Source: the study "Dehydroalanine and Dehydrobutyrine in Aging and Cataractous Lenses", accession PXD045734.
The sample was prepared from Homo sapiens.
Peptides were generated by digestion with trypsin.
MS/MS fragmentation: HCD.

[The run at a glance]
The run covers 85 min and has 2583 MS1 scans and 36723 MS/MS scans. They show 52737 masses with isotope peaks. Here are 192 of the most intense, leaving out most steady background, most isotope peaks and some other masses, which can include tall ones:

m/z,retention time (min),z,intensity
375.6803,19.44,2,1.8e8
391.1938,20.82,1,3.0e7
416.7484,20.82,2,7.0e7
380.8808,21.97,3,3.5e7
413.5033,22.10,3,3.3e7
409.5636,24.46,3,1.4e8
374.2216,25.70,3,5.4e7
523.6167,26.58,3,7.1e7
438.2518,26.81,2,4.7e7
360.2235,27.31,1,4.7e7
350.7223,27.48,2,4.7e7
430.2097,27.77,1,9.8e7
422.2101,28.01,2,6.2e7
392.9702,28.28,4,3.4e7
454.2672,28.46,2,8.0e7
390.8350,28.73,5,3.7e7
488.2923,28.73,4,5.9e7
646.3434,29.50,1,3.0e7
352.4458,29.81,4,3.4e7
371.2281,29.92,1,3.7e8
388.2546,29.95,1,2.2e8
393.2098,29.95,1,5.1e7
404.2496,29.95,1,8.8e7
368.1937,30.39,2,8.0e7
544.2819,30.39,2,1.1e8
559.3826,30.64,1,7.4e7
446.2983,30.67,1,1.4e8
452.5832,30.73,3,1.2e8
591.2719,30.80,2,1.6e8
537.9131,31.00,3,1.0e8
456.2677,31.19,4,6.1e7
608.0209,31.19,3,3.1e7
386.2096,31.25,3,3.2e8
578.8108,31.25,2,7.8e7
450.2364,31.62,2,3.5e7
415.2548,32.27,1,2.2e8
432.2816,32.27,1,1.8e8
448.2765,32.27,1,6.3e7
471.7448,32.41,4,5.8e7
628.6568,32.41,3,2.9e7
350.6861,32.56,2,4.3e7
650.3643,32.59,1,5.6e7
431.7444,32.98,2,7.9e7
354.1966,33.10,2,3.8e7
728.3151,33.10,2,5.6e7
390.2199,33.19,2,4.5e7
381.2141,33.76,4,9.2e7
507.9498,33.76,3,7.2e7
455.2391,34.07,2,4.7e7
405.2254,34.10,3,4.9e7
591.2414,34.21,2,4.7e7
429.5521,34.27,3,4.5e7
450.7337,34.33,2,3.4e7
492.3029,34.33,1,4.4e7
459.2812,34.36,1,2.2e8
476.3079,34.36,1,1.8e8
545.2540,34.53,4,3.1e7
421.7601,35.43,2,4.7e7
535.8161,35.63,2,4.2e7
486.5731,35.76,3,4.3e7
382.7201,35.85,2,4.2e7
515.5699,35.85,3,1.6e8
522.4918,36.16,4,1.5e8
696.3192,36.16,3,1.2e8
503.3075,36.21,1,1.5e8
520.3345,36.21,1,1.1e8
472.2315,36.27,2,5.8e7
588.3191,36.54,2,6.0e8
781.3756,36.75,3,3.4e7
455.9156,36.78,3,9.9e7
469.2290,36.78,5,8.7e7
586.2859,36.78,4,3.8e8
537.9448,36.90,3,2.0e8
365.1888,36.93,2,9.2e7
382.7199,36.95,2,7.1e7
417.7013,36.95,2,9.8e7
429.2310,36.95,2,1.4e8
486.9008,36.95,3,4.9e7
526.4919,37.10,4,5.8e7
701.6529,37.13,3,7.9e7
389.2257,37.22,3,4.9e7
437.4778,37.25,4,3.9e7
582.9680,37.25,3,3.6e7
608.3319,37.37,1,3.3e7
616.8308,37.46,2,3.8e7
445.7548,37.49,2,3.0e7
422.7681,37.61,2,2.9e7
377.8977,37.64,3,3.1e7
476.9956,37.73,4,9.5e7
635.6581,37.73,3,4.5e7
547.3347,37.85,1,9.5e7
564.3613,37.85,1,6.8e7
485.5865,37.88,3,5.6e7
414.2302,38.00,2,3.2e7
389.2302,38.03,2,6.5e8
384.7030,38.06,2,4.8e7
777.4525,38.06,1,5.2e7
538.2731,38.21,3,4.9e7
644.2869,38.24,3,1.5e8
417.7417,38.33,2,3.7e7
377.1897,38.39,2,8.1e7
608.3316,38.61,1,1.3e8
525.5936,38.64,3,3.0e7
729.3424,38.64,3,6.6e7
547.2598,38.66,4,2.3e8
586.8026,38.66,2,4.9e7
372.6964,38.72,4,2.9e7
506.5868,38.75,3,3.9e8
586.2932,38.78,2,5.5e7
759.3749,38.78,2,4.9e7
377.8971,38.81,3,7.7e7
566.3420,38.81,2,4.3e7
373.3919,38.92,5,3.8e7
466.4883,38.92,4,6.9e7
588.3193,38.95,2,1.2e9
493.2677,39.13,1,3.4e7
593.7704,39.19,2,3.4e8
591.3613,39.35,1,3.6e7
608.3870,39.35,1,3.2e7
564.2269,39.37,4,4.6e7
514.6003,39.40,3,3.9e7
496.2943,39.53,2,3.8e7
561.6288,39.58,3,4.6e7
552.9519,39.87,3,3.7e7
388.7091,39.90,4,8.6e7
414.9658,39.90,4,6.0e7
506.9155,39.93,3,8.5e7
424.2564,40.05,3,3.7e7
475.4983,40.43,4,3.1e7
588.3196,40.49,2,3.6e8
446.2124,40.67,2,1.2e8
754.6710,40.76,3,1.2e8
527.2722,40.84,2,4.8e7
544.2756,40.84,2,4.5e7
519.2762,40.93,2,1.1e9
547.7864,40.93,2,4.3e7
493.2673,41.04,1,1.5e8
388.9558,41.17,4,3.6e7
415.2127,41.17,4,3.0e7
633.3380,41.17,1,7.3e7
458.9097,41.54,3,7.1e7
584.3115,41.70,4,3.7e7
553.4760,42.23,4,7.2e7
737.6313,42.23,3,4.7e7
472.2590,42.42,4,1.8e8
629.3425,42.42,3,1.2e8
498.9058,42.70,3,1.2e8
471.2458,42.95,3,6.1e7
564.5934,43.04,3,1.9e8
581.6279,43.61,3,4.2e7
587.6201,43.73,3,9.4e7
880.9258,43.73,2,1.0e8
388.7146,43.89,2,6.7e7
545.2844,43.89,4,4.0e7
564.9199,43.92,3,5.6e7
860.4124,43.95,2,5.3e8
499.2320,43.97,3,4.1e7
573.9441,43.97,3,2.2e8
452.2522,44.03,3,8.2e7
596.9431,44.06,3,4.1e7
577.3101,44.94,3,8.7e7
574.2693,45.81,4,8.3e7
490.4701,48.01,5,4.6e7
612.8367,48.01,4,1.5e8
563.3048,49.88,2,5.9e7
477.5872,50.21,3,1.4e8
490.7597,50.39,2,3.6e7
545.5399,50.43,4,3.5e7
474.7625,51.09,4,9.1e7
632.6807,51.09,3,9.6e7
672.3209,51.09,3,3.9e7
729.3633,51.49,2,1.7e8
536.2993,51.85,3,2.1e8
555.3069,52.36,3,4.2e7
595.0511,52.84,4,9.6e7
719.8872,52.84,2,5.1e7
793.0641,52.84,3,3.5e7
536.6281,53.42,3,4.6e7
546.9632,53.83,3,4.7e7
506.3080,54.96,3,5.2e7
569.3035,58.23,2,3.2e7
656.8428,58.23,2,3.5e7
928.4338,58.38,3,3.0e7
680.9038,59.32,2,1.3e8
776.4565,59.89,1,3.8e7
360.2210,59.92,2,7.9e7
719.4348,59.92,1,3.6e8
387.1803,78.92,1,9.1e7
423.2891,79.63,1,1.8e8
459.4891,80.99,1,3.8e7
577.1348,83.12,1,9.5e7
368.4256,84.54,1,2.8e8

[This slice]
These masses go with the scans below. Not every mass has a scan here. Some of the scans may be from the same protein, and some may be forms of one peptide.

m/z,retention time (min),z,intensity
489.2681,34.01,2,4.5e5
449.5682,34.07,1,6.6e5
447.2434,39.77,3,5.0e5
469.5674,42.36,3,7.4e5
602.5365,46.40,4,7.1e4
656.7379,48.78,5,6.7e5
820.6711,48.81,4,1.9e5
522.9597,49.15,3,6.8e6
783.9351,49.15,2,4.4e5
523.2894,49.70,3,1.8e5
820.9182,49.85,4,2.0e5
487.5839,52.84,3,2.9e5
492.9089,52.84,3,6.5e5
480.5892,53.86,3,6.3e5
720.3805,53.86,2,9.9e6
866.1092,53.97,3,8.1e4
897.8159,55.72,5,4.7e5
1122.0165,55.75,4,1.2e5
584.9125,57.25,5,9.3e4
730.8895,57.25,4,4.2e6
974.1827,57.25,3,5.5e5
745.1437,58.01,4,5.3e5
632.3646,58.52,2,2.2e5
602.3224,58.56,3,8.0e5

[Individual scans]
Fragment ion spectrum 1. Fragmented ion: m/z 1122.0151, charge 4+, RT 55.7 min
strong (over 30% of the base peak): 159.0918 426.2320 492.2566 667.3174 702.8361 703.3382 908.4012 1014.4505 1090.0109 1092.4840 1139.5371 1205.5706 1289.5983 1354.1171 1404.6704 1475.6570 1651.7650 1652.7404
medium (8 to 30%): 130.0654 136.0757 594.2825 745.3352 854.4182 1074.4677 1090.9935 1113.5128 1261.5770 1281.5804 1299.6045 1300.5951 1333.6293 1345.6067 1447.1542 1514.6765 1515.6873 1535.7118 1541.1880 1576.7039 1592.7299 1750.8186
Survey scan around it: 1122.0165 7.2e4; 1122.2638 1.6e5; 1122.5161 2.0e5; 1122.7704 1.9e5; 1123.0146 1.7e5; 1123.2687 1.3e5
Proposed peptide: KGELSDDYPSLQAMGWEGNEVGSFHVHSGAWVC[+57.0215]SQFPGYR (99%)
Source protein: Beta-crystallin A4 (CRYBA4, P53673)
Ion assignments: 136.0757 -> Imm-Y | 159.0918 -> Imm-W | 492.2566 -> y4 | 594.2825 -> b11-H2O^2 | 667.3174 -> b12^2 | 702.8361 -> b13^2 | 703.3382 -> b13^2 iso1 | 745.3352 -> b7 | 854.4182 -> y7 | 908.4012 -> b8 | 1014.4505 -> y8 | 1074.4677 -> b10-H2O | 1090.0109 -> y19^2 | 1092.4840 -> b10 | 1113.5128 -> y9 | 1139.5371 -> y20^2 | 1205.5706 -> b11 | 1281.5804 -> y10-H2O | 1289.5983 -> y23^2 | 1299.6045 -> y10 | 1333.6293 -> b12 | 1345.6067 -> y24-NH3^2 | 1354.1171 -> y24^2 | 1404.6704 -> b13 | 1447.1542 -> y25^2 | 1475.6570 -> y26^2 | 1514.6765 -> y13 | 1515.6873 -> y13 iso1 | 1535.7118 -> b14 | 1541.1880 -> y27^2 | 1576.7039 -> y28^2 | 1592.7299 -> b15 | 1651.7650 -> y14 | 1750.8186 -> y15

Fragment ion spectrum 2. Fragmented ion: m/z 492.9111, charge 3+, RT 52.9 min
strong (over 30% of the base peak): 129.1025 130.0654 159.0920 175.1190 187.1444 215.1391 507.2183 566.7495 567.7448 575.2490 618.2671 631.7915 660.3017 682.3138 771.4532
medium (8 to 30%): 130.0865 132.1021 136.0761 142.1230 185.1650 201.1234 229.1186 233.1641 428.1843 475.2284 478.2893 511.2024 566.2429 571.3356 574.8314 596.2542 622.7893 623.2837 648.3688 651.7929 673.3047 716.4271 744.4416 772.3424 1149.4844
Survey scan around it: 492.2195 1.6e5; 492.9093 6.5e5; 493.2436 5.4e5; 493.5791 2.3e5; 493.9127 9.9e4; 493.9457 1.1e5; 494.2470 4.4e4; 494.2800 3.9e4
Proposed peptide: unidentified

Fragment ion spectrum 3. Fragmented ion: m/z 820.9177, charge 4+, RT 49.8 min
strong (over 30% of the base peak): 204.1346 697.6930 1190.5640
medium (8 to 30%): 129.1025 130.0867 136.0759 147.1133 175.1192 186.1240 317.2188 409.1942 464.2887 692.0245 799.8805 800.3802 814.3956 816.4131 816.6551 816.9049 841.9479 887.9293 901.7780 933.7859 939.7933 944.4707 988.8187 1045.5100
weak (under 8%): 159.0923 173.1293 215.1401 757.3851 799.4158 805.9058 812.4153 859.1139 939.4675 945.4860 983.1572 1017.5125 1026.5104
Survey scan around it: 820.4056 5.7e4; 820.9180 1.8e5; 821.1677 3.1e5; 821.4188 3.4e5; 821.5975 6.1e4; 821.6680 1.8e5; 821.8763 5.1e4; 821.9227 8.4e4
Proposed peptide: LTSFRPAAC[+57.0215]AN[+0.9840]HRDSRLTIFEQENFLGK as its M+1 isotope (40%); alternatively LTSFRPAAC[+57.0215]AN[+0.9840]HRDSRLTIFEQEN[+0.9840]FLGK (30%); alternatively LTSFRPAAC[+57.0215]AN[+0.9840]HRDSRLTIFEQ[+0.9840]ENFLGK (10%); alternatively LTSFRPAAC[+57.0215]ANHRDSRLTIFEQEN[+0.9840]FLGK as its M+1 isotope (5%)
Source protein: Beta-crystallin A4 (CRYBA4, P53673)
Ion assignments, assuming the first: 129.1025 -> y1-H2O | 130.0867 -> y1-NH3 | 147.1133 -> y1 | 186.1240 -> y2-H2O | 204.1346 -> y2 | 215.1401 -> b2 | 317.2188 -> y3 | 409.1942 -> int N[+0.9840]HR | 464.2887 -> y4 | 799.8805 -> b14^2 | 800.3802 -> b14^2 iso1 | 816.4131 -> p-NH3^4 | 939.4675 -> b24^3 | 944.4707 -> y24^3 | 1190.5640 -> b11

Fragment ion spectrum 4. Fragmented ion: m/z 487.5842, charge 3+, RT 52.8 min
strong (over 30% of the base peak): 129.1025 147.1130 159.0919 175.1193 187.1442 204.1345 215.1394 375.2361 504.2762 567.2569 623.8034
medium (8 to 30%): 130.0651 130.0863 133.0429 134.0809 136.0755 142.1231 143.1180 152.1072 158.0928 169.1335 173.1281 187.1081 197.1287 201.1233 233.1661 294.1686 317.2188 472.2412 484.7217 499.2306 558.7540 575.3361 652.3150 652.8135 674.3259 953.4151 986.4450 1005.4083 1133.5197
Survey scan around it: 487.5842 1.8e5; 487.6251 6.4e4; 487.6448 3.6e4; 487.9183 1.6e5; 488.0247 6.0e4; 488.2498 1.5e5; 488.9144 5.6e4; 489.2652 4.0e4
Proposed peptide: LTIFEQENFLGK plus a sodium ion in place of a proton (+21.982 Da), site not determined (90%)
Source protein: Beta-crystallin A4 (CRYBA4, P53673)
Ion assignments: 129.1025 -> y1-H2O | 130.0863 -> y1-NH3 | 147.1130 -> y1 | 187.1081 -> y2-NH3 | 187.1442 -> a2 | 197.1287 -> b2-H2O | 204.1345 -> y2 | 215.1394 -> b2 | 317.2188 -> y3 | 484.7217 -> y8-H2O^2 | 558.7540 -> y9-NH3^2 | 567.2569 -> y9^2 | 623.8034 -> y10^2 | 674.3259 -> y11^2 | 986.4450 -> y8 | 1133.5197 -> y9

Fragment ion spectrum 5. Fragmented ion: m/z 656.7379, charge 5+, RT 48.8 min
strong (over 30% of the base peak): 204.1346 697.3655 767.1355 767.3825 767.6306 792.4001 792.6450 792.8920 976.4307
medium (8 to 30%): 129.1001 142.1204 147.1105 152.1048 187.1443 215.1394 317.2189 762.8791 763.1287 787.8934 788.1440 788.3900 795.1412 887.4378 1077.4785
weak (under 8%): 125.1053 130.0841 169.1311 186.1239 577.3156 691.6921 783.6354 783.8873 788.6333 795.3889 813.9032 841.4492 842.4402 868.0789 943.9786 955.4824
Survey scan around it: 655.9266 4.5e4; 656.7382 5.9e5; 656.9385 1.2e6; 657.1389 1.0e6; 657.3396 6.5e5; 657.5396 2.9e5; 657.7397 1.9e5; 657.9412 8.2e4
Proposed peptide: LTSFRPAAC[+57.0215]ANHRDSRLTIFEQENFLGK as its M+1 isotope (45%); alternatively LTSFRPAAC[+57.0215]AN[+0.9840]HRDSRLTIFEQENFLGK (10%)
The 1 Da shift has two readings: isotope or deamidation.
Source protein: Beta-crystallin A4 (CRYBA4, P53673), if the peptide is right
Ion assignments, assuming the first: 130.0841 -> y1-NH3 | 147.1105 -> y1 | 186.1239 -> y2-H2O | 187.1443 -> a2 | 204.1346 -> y2 | 215.1394 -> b2 | 317.2189 -> y3 | 697.3655 -> y17^3 | 841.4492 -> y14^2

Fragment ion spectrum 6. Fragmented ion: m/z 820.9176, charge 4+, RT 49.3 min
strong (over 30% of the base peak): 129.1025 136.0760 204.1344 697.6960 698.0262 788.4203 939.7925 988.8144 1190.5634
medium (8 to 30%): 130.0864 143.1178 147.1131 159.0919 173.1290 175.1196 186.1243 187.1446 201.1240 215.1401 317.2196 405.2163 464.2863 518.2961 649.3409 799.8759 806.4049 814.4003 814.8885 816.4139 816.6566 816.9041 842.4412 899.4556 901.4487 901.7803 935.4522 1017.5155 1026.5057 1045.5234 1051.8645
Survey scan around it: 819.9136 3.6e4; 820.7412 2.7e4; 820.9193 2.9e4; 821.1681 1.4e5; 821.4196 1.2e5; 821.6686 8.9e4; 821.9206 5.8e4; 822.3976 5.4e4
Proposed peptide: LTSFRPAAC[+57.0215]AN[+0.9840]HRDSRLTIFEQENFLGK as its M+1 isotope (75%); alternatively LTSFRPAAC[+57.0215]AN[+0.9840]HRDSRLTIFEQEN[+0.9840]FLGK (5%)
Source protein: Beta-crystallin A4 (CRYBA4, P53673)
Ion assignments, assuming the first: 129.1025 -> y1-H2O | 130.0864 -> y1-NH3 | 147.1131 -> y1 | 186.1243 -> y2-H2O | 187.1446 -> a2 | 204.1344 -> y2 | 215.1401 -> b2 | 317.2196 -> y3 | 464.2863 -> y4 | 799.8759 -> b14^2 | 816.4139 -> p-NH3^4 | 901.4487 -> b23^3 | 901.7803 -> b23^3 iso1 | 1045.5234 -> y17^2 | 1190.5634 -> b11

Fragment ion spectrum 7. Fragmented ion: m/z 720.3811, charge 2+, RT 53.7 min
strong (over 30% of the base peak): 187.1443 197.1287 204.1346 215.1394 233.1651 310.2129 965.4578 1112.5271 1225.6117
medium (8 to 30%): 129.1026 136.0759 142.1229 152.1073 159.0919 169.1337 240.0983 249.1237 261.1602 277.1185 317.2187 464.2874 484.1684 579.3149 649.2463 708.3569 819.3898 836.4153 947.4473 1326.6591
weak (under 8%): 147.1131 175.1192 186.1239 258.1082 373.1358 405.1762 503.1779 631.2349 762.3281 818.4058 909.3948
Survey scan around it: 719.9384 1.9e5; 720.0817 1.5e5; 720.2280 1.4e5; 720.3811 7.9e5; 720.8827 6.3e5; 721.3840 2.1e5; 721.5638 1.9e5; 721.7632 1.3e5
Compared with scan 4, the neutral mass is about 20.98 Da lighter. The peaks in common include that scan's b2, y1, y2 and y3. Moved by the same mass: that scan's y8 to 965.4578, y9 to 1112.5271.
Proposed peptide: LTIFEQEN[+0.9840]FLGK (99%)
Source protein: Beta-crystallin A4 (CRYBA4, P53673)
Ion assignments: 129.1026 -> y1-H2O | 147.1131 -> y1 | 186.1239 -> y2-H2O | 187.1443 -> a2 | 197.1287 -> b2-H2O | 204.1346 -> y2 | 215.1394 -> b2 | 233.1651 -> int IF-CO | 240.0983 -> int EQ-H2O | 249.1237 -> int FE-CO | 258.1082 -> int EQ | 261.1602 -> int IF | 277.1185 -> int FE | 310.2129 -> b3-H2O | 317.2187 -> y3 | 373.1358 -> int QEN[+0.9840] | 405.1762 -> int FEQ | 464.2874 -> y4 | 579.3149 -> y5 | 708.3569 -> y6 | 818.4058 -> y7-H2O | 819.3898 -> y7-NH3 | 836.4153 -> y7 | 947.4473 -> y8-H2O | 965.4578 -> y8 | 1112.5271 -> y9 | 1225.6117 -> y10 | 1326.6591 -> y11

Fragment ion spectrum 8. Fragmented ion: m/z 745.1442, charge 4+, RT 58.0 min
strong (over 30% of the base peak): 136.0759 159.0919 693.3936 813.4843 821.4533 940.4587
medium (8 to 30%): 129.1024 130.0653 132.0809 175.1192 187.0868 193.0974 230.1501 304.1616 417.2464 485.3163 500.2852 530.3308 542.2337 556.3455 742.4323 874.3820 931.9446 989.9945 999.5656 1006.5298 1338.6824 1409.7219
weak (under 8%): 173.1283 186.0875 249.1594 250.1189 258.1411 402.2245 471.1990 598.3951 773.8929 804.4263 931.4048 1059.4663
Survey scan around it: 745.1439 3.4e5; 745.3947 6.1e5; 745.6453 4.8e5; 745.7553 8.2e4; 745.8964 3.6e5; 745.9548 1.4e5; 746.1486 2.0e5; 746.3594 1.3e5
Proposed peptide: [+57.0215]-SLKVLSGAWVGFEHAGFQGQQYILER (50%); alternatively SLK[+57.0215]VLSGAWVGFEHAGFQGQQYILER (15%)
These differ only in where the modification sits.
Source protein: Beta-crystallin A4 (CRYBA4, P53673), if the peptide is right
Ion assignments, assuming the first: 136.0759 -> Imm-Y | 159.0919 -> Imm-W | 175.1192 -> y1 | 186.0875 -> int QG | 230.1501 -> a2 | 304.1616 -> y2 | 402.2245 -> y6-H2O^2 | 417.2464 -> y3 | 471.1990 -> int GFEH | 500.2852 -> b9^2 | 530.3308 -> y4 | 598.3951 -> b5 | 693.3936 -> y5 | 773.8929 -> y13^2 | 804.4263 -> y6-NH3 | 813.4843 -> b8 | 821.4533 -> y6 | 931.9446 -> y16-NH3^2 | 940.4587 -> y16^2 | 989.9945 -> y17^2 | 999.5656 -> b9 | 1006.5298 -> y8 | 1338.6824 -> y11 | 1409.7219 -> y12

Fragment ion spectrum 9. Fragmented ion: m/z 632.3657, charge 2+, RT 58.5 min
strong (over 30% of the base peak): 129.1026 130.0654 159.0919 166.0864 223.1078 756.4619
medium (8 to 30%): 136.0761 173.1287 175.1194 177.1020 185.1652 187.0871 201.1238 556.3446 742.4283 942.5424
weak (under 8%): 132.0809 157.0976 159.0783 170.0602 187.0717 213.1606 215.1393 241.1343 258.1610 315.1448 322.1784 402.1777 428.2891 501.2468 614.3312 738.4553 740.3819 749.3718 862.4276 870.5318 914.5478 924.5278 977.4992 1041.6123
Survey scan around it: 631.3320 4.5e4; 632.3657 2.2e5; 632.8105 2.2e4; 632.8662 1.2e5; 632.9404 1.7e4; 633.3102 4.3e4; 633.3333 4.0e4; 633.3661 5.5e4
Proposed peptide: SLKVLSGAWVGF (99%)
Source protein: Beta-crystallin A4 (CRYBA4, P53673)
Ion assignments: 129.1026 -> int VG-CO | 157.0976 -> int VG | 159.0919 -> Imm-W | 166.0864 -> y1 | 173.1287 -> a2 | 185.1652 -> int VL-CO | 201.1238 -> b2 | 213.1606 -> int VL | 223.1078 -> y2 | 315.1448 -> int GAW | 322.1784 -> y3 | 402.1777 -> int SGAW | 428.2891 -> b4 | 738.4553 -> b8-H2O | 756.4619 -> b8 | 914.5478 -> a9 | 924.5278 -> b9-H2O | 942.5424 -> b9 | 1041.6123 -> b10

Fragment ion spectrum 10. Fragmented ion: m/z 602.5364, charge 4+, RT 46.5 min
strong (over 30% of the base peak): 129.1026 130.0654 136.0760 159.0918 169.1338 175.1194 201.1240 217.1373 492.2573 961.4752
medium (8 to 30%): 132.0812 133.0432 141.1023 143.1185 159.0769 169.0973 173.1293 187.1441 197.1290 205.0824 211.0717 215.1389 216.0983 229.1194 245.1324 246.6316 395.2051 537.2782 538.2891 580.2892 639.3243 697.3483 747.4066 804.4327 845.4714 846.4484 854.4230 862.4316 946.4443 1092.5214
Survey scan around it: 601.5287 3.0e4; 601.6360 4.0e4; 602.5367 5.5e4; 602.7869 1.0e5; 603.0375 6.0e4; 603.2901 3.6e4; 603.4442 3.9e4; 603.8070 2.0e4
Proposed peptide: EVGSFHVHSGAWVC[+57.0215]SQFPGYR (90%)
Source protein: Beta-crystallin A4 (CRYBA4, P53673)
Ion assignments: 133.0432 -> Imm-C(cam) | 136.0760 -> Imm-Y | 159.0918 -> Imm-W | 175.1194 -> y1 | 201.1240 -> a2 | 216.0983 -> int SGA | 229.1194 -> b2 | 246.6316 -> y4^2 | 395.2051 -> y3 | 492.2573 -> y4 | 639.3243 -> y5 | 697.3483 -> b13^2 | 854.4230 -> y7

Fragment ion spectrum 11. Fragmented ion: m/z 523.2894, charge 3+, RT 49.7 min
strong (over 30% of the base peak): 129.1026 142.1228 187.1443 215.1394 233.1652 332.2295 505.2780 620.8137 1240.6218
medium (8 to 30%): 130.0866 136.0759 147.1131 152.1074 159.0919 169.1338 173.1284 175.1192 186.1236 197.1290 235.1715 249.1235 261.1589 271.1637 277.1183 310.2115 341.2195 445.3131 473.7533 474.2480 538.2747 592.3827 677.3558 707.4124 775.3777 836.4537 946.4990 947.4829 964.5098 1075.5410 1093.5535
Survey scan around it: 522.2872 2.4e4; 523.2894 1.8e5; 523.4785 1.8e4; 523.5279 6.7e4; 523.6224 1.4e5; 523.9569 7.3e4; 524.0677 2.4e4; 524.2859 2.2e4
Relative to scan 7, this peptide measures about 128.10 Da heavier. The peaks in common include that scan's b2 and y1. Shifted by that mass: scan 7's y2 to 332.2295 (y3 here), y3 to 445.3131 (y4 here), y4 to 592.3827 (y5 here), y5 to 707.4124 (y6 here), y6 to 836.4537 (y7 here).
Proposed peptide: LTIFEQEN[+0.9840]FLGKK (99%)
Source protein: Beta-crystallin A4 (CRYBA4, P53673)
Ion assignments: 129.1026 -> y1-H2O | 130.0866 -> y1-NH3 | 147.1131 -> y1 | 186.1236 -> int GK | 187.1443 -> a2 | 197.1290 -> b2-H2O | 215.1394 -> b2 | 233.1652 -> int IF-CO | 249.1235 -> int FE-CO | 261.1589 -> int IF | 277.1183 -> int FE | 310.2115 -> b3-H2O | 332.2295 -> y3 | 445.3131 -> y4 | 473.7533 -> y8-H2O^2 | 474.2480 -> y8-NH3^2 | 538.2747 -> y9-H2O^2 | 592.3827 -> y5 | 620.8137 -> y10^2 | 677.3558 -> y11^2 | 707.4124 -> y6 | 836.4537 -> y7 | 946.4990 -> y8-H2O | 947.4829 -> y8-NH3 | 964.5098 -> y8 | 1075.5410 -> y9-H2O | 1093.5535 -> y9 | 1240.6218 -> y10

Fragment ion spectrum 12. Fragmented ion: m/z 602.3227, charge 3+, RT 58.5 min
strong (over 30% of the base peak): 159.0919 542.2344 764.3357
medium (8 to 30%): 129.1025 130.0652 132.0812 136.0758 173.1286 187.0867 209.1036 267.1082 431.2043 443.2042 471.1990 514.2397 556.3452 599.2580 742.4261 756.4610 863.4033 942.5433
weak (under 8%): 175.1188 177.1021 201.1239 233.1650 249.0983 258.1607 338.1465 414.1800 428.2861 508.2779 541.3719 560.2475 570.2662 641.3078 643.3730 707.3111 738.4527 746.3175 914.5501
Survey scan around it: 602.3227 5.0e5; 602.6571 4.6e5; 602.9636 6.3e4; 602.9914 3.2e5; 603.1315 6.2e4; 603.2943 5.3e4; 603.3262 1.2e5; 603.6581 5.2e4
Against scan 9, the neutral mass is about 541.23 Da heavier. Shared peaks include that scan's b2, b4, b8 and b9. Shifted by that mass: scan 9's y1 to 707.3111 (y6 here), y2 to 764.3357 (y7 here), y3 to 863.4033 (y8 here).
Proposed peptide: SLKVLSGAWVGFEHAGF (99%)
Source protein: Beta-crystallin A4 (CRYBA4, P53673)
Ion assignments: 159.0919 -> Imm-W | 173.1286 -> a2 | 201.1239 -> b2 | 209.1036 -> int HA | 249.0983 -> int EH-H2O | 267.1082 -> int EH | 338.1465 -> int EHA | 414.1800 -> int FEH | 428.2861 -> b4 | 431.2043 -> y4 | 471.1990 -> int GFEH | 541.3719 -> b5 | 542.2344 -> y5-H2O | 560.2475 -> y5 | 707.3111 -> y6 | 738.4527 -> b8-H2O | 746.3175 -> y7-H2O | 756.4610 -> b8 | 764.3357 -> y7 | 863.4033 -> y8 | 914.5501 -> a9 | 942.5433 -> b9

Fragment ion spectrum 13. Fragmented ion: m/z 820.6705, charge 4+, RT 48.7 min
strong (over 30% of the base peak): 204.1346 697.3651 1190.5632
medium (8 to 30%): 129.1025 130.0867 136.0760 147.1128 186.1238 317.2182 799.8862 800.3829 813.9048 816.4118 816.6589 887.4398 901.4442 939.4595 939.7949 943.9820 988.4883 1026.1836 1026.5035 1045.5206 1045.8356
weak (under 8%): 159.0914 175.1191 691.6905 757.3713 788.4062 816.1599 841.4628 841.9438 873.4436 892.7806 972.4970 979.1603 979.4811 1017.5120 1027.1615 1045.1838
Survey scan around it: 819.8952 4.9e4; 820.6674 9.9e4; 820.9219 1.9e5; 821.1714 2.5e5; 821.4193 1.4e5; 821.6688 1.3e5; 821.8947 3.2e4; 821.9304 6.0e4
Compared with scan 7, the neutral mass is about 1839.91 Da heavier. Recurring here: that scan's y1, y2 and y3.
Proposed peptide: LTSFRPAAC[+57.0215]AN[+0.9840]HRDSRLTIFEQENFLGK (50%); alternatively LTSFRPAAC[+57.0215]ANHRDSRLTIFEQENFLGK as its M+1 isotope (10%); alternatively LTSFRPAAC[+57.0215]ANHRDSRLTIFEQEN[+0.9840]FLGK (10%); alternatively LTSFRPAAC[+57.0215]ANHRDSRLTIFEQ[+0.9840]ENFLGK (10%)
Source protein: Beta-crystallin A4 (CRYBA4, P53673)
Ion assignments, assuming the first: 129.1025 -> y1-H2O | 130.0867 -> y1-NH3 | 147.1128 -> y1 | 186.1238 -> y2-H2O | 204.1346 -> y2 | 317.2182 -> y3 | 697.3651 -> y17^3 | 799.8862 -> b14^2 | 800.3829 -> b14^2 iso1 | 816.1599 -> p-H2O^4 | 816.4118 -> p-NH3^4 | 816.6589 -> p-NH3^4 iso1 | 841.4628 -> y14^2 | 901.4442 -> b23^3 | 939.4595 -> b24^3 | 939.7949 -> b24^3 iso1 | 988.4883 -> b25^3 | 1026.1836 -> b26^3 | 1045.1838 -> b27^3 | 1045.5206 -> b27^3 iso1 | 1190.5632 -> b11

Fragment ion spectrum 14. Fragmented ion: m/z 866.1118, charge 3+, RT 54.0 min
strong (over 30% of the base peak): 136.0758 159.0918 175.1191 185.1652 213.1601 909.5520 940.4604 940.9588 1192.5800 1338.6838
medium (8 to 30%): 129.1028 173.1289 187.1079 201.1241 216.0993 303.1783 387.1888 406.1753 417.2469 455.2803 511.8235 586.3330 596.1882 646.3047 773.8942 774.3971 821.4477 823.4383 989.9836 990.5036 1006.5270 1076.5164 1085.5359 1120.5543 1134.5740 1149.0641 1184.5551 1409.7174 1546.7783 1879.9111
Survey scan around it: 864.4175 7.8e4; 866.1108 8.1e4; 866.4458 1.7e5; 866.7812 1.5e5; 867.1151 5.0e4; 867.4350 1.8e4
Proposed peptide: VLSGAW[+3.9949]VGFEHAGFQGQQYILER (85%)
Source protein: Beta-crystallin A4 (CRYBA4, P53673)
Ion assignments: 136.0758 -> Imm-Y | 159.0918 -> Imm-W | 173.1289 -> int LS-CO | 175.1191 -> y1 | 185.1652 -> a2 | 201.1241 -> int LS | 213.1601 -> b2 | 216.0993 -> int SGA | 406.1753 -> int SGAW[+3.9949] | 417.2469 -> y3 | 773.8942 -> y13^2 | 774.3971 -> y13^2 iso1 | 821.4477 -> y6 | 940.4604 -> y16^2 | 940.9588 -> y16^2 iso1 | 989.9836 -> y17^2 | 1006.5270 -> y8 | 1076.5164 -> y18-NH3^2 | 1120.5543 -> y19^2 | 1149.0641 -> y20^2 | 1192.5800 -> y21^2 | 1338.6838 -> y11 | 1409.7174 -> y12 | 1546.7783 -> y13 | 1879.9111 -> y16

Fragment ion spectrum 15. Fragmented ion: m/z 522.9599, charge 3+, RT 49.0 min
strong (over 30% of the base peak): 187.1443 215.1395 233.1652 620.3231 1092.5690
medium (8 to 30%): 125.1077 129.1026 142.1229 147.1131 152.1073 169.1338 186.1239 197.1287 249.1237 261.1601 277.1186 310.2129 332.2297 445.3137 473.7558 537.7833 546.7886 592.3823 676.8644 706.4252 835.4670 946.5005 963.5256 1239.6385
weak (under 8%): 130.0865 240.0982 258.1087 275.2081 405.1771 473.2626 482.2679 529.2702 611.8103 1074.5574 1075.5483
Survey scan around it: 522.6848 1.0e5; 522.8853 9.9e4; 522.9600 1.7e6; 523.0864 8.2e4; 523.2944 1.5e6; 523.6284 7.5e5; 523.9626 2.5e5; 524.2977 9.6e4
Relative to scan 11, this peptide measures about 0.99 Da lighter. Recurring here: that scan's b2, y1, y3, y4 and y5. Shifted by that mass: that scan's y6 to 706.4252, y7 to 835.4670, y8 to 963.5256, y9 to 1092.5690, y10 to 1239.6385.
Proposed peptide: LTIFEQENFLGKK (99%)
Source protein: Beta-crystallin A4 (CRYBA4, P53673)
Ion assignments: 129.1026 -> y1-H2O | 130.0865 -> y1-NH3 | 147.1131 -> y1 | 186.1239 -> int GK | 187.1443 -> a2 | 197.1287 -> b2-H2O | 215.1395 -> b2 | 233.1652 -> int IF-CO | 240.0982 -> int EQ-H2O | 249.1237 -> int FE-CO | 258.1087 -> int EQ | 261.1601 -> int IF | 275.2081 -> y2 | 277.1186 -> int FE | 310.2129 -> b3-H2O | 332.2297 -> y3 | 405.1771 -> int FEQ | 445.3137 -> y4 | 473.2626 -> y8-H2O^2 | 473.7558 -> y8-NH3^2 | 482.2679 -> y8^2 | 537.7833 -> y9-H2O^2 | 546.7886 -> y9^2 | 592.3823 -> y5 | 611.8103 -> y10-NH3^2 | 620.3231 -> y10^2 | 676.8644 -> y11^2 | 706.4252 -> y6 | 835.4670 -> y7 | 946.5005 -> y8-NH3 | 963.5256 -> y8 | 1074.5574 -> y9-H2O | 1075.5483 -> y9-NH3 | 1092.5690 -> y9 | 1239.6385 -> y10

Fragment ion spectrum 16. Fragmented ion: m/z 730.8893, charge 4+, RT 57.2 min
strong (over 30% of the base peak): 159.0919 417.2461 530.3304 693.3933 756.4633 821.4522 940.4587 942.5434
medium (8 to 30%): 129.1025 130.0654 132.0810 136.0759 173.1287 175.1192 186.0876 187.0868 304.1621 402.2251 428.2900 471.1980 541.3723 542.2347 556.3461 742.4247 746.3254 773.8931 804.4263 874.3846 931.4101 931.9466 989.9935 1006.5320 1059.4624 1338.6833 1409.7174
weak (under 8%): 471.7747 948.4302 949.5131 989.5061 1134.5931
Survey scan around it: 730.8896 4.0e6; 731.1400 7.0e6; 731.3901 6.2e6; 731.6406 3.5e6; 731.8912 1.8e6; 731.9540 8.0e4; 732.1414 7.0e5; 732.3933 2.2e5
Against scan 12, this peptide measures about 1115.58 Da heavier. The peaks in common include that scan's b4, b5, b8 and b9.
Proposed peptide: SLKVLSGAWVGFEHAGFQGQQYILER (99%)
Source protein: Beta-crystallin A4 (CRYBA4, P53673)
Ion assignments: 136.0759 -> Imm-Y | 159.0919 -> Imm-W | 173.1287 -> a2 | 175.1192 -> y1 | 186.0876 -> int QG | 304.1621 -> y2 | 402.2251 -> y6-H2O^2 | 417.2461 -> y3 | 428.2900 -> b4 | 471.1980 -> int GFEH | 471.7747 -> b9^2 | 530.3304 -> y4 | 541.3723 -> b5 | 693.3933 -> y5 | 756.4633 -> b8 | 773.8931 -> y13^2 | 804.4263 -> y6-NH3 | 821.4522 -> y6 | 931.9466 -> y16-NH3^2 | 940.4587 -> y16^2 | 942.5434 -> b9 | 949.5131 -> y7 | 989.5061 -> y8-NH3 | 989.9935 -> y17^2 | 1006.5320 -> y8 | 1134.5931 -> y9 | 1338.6833 -> y11 | 1409.7174 -> y12

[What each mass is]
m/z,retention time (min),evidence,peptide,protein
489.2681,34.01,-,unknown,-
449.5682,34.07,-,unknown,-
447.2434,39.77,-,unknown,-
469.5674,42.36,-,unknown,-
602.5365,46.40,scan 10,EVGSFHVHSGAWVC[+57.0215]SQFPGYR,CRYBA4
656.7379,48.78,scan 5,LTSFRPAAC[+57.0215]ANHRDSRLTIFEQENFLGK as its M+1 isotope (only a guess),"CRYBA4, if the peptide is right"
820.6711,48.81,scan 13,LTSFRPAAC[+57.0215]AN[+0.9840]HRDSRLTIFEQENFLGK (modification uncertain),CRYBA4
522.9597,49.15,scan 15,LTIFEQENFLGKK,CRYBA4
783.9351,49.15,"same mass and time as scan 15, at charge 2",LTIFEQENFLGKK,CRYBA4
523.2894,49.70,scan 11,LTIFEQEN[+0.9840]FLGKK,CRYBA4
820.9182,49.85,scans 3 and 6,LTSFRPAAC[+57.0215]AN[+0.9840]HRDSRLTIFEQENFLGK as its M+1 isotope (modification uncertain),CRYBA4
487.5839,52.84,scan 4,"LTIFEQENFLGK plus a sodium ion in place of a proton (+21.982 Da), site not determined",CRYBA4
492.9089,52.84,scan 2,unknown,-
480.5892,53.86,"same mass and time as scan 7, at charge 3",LTIFEQEN[+0.9840]FLGK,CRYBA4
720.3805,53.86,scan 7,LTIFEQEN[+0.9840]FLGK,CRYBA4
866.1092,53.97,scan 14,VLSGAW[+3.9949]VGFEHAGFQGQQYILER,CRYBA4
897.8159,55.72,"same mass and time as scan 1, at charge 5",KGELSDDYPSLQAMGWEGNEVGSFHVHSGAWVC[+57.0215]SQFPGYR,CRYBA4
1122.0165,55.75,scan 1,KGELSDDYPSLQAMGWEGNEVGSFHVHSGAWVC[+57.0215]SQFPGYR,CRYBA4
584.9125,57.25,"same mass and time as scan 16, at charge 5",SLKVLSGAWVGFEHAGFQGQQYILER,CRYBA4
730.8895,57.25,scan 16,SLKVLSGAWVGFEHAGFQGQQYILER,CRYBA4
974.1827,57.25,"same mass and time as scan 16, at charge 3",SLKVLSGAWVGFEHAGFQGQQYILER,CRYBA4
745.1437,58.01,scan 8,[+57.0215]-SLKVLSGAWVGFEHAGFQGQQYILER (uncertain),"CRYBA4, if the peptide is right"
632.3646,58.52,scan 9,SLKVLSGAWVGF,CRYBA4
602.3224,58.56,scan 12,SLKVLSGAWVGFEHAGF,CRYBA4

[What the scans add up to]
- Scans 1, 3, 4, 6, 7, 9, 10, 11, 12, 13, 14, 15 and 16: 9 peptides of Beta-crystallin A4 (CRYBA4, P53673). These scans cover residues 46-71 and 91-158 of its 196 residues. Scans 5 and 8 may belong here too.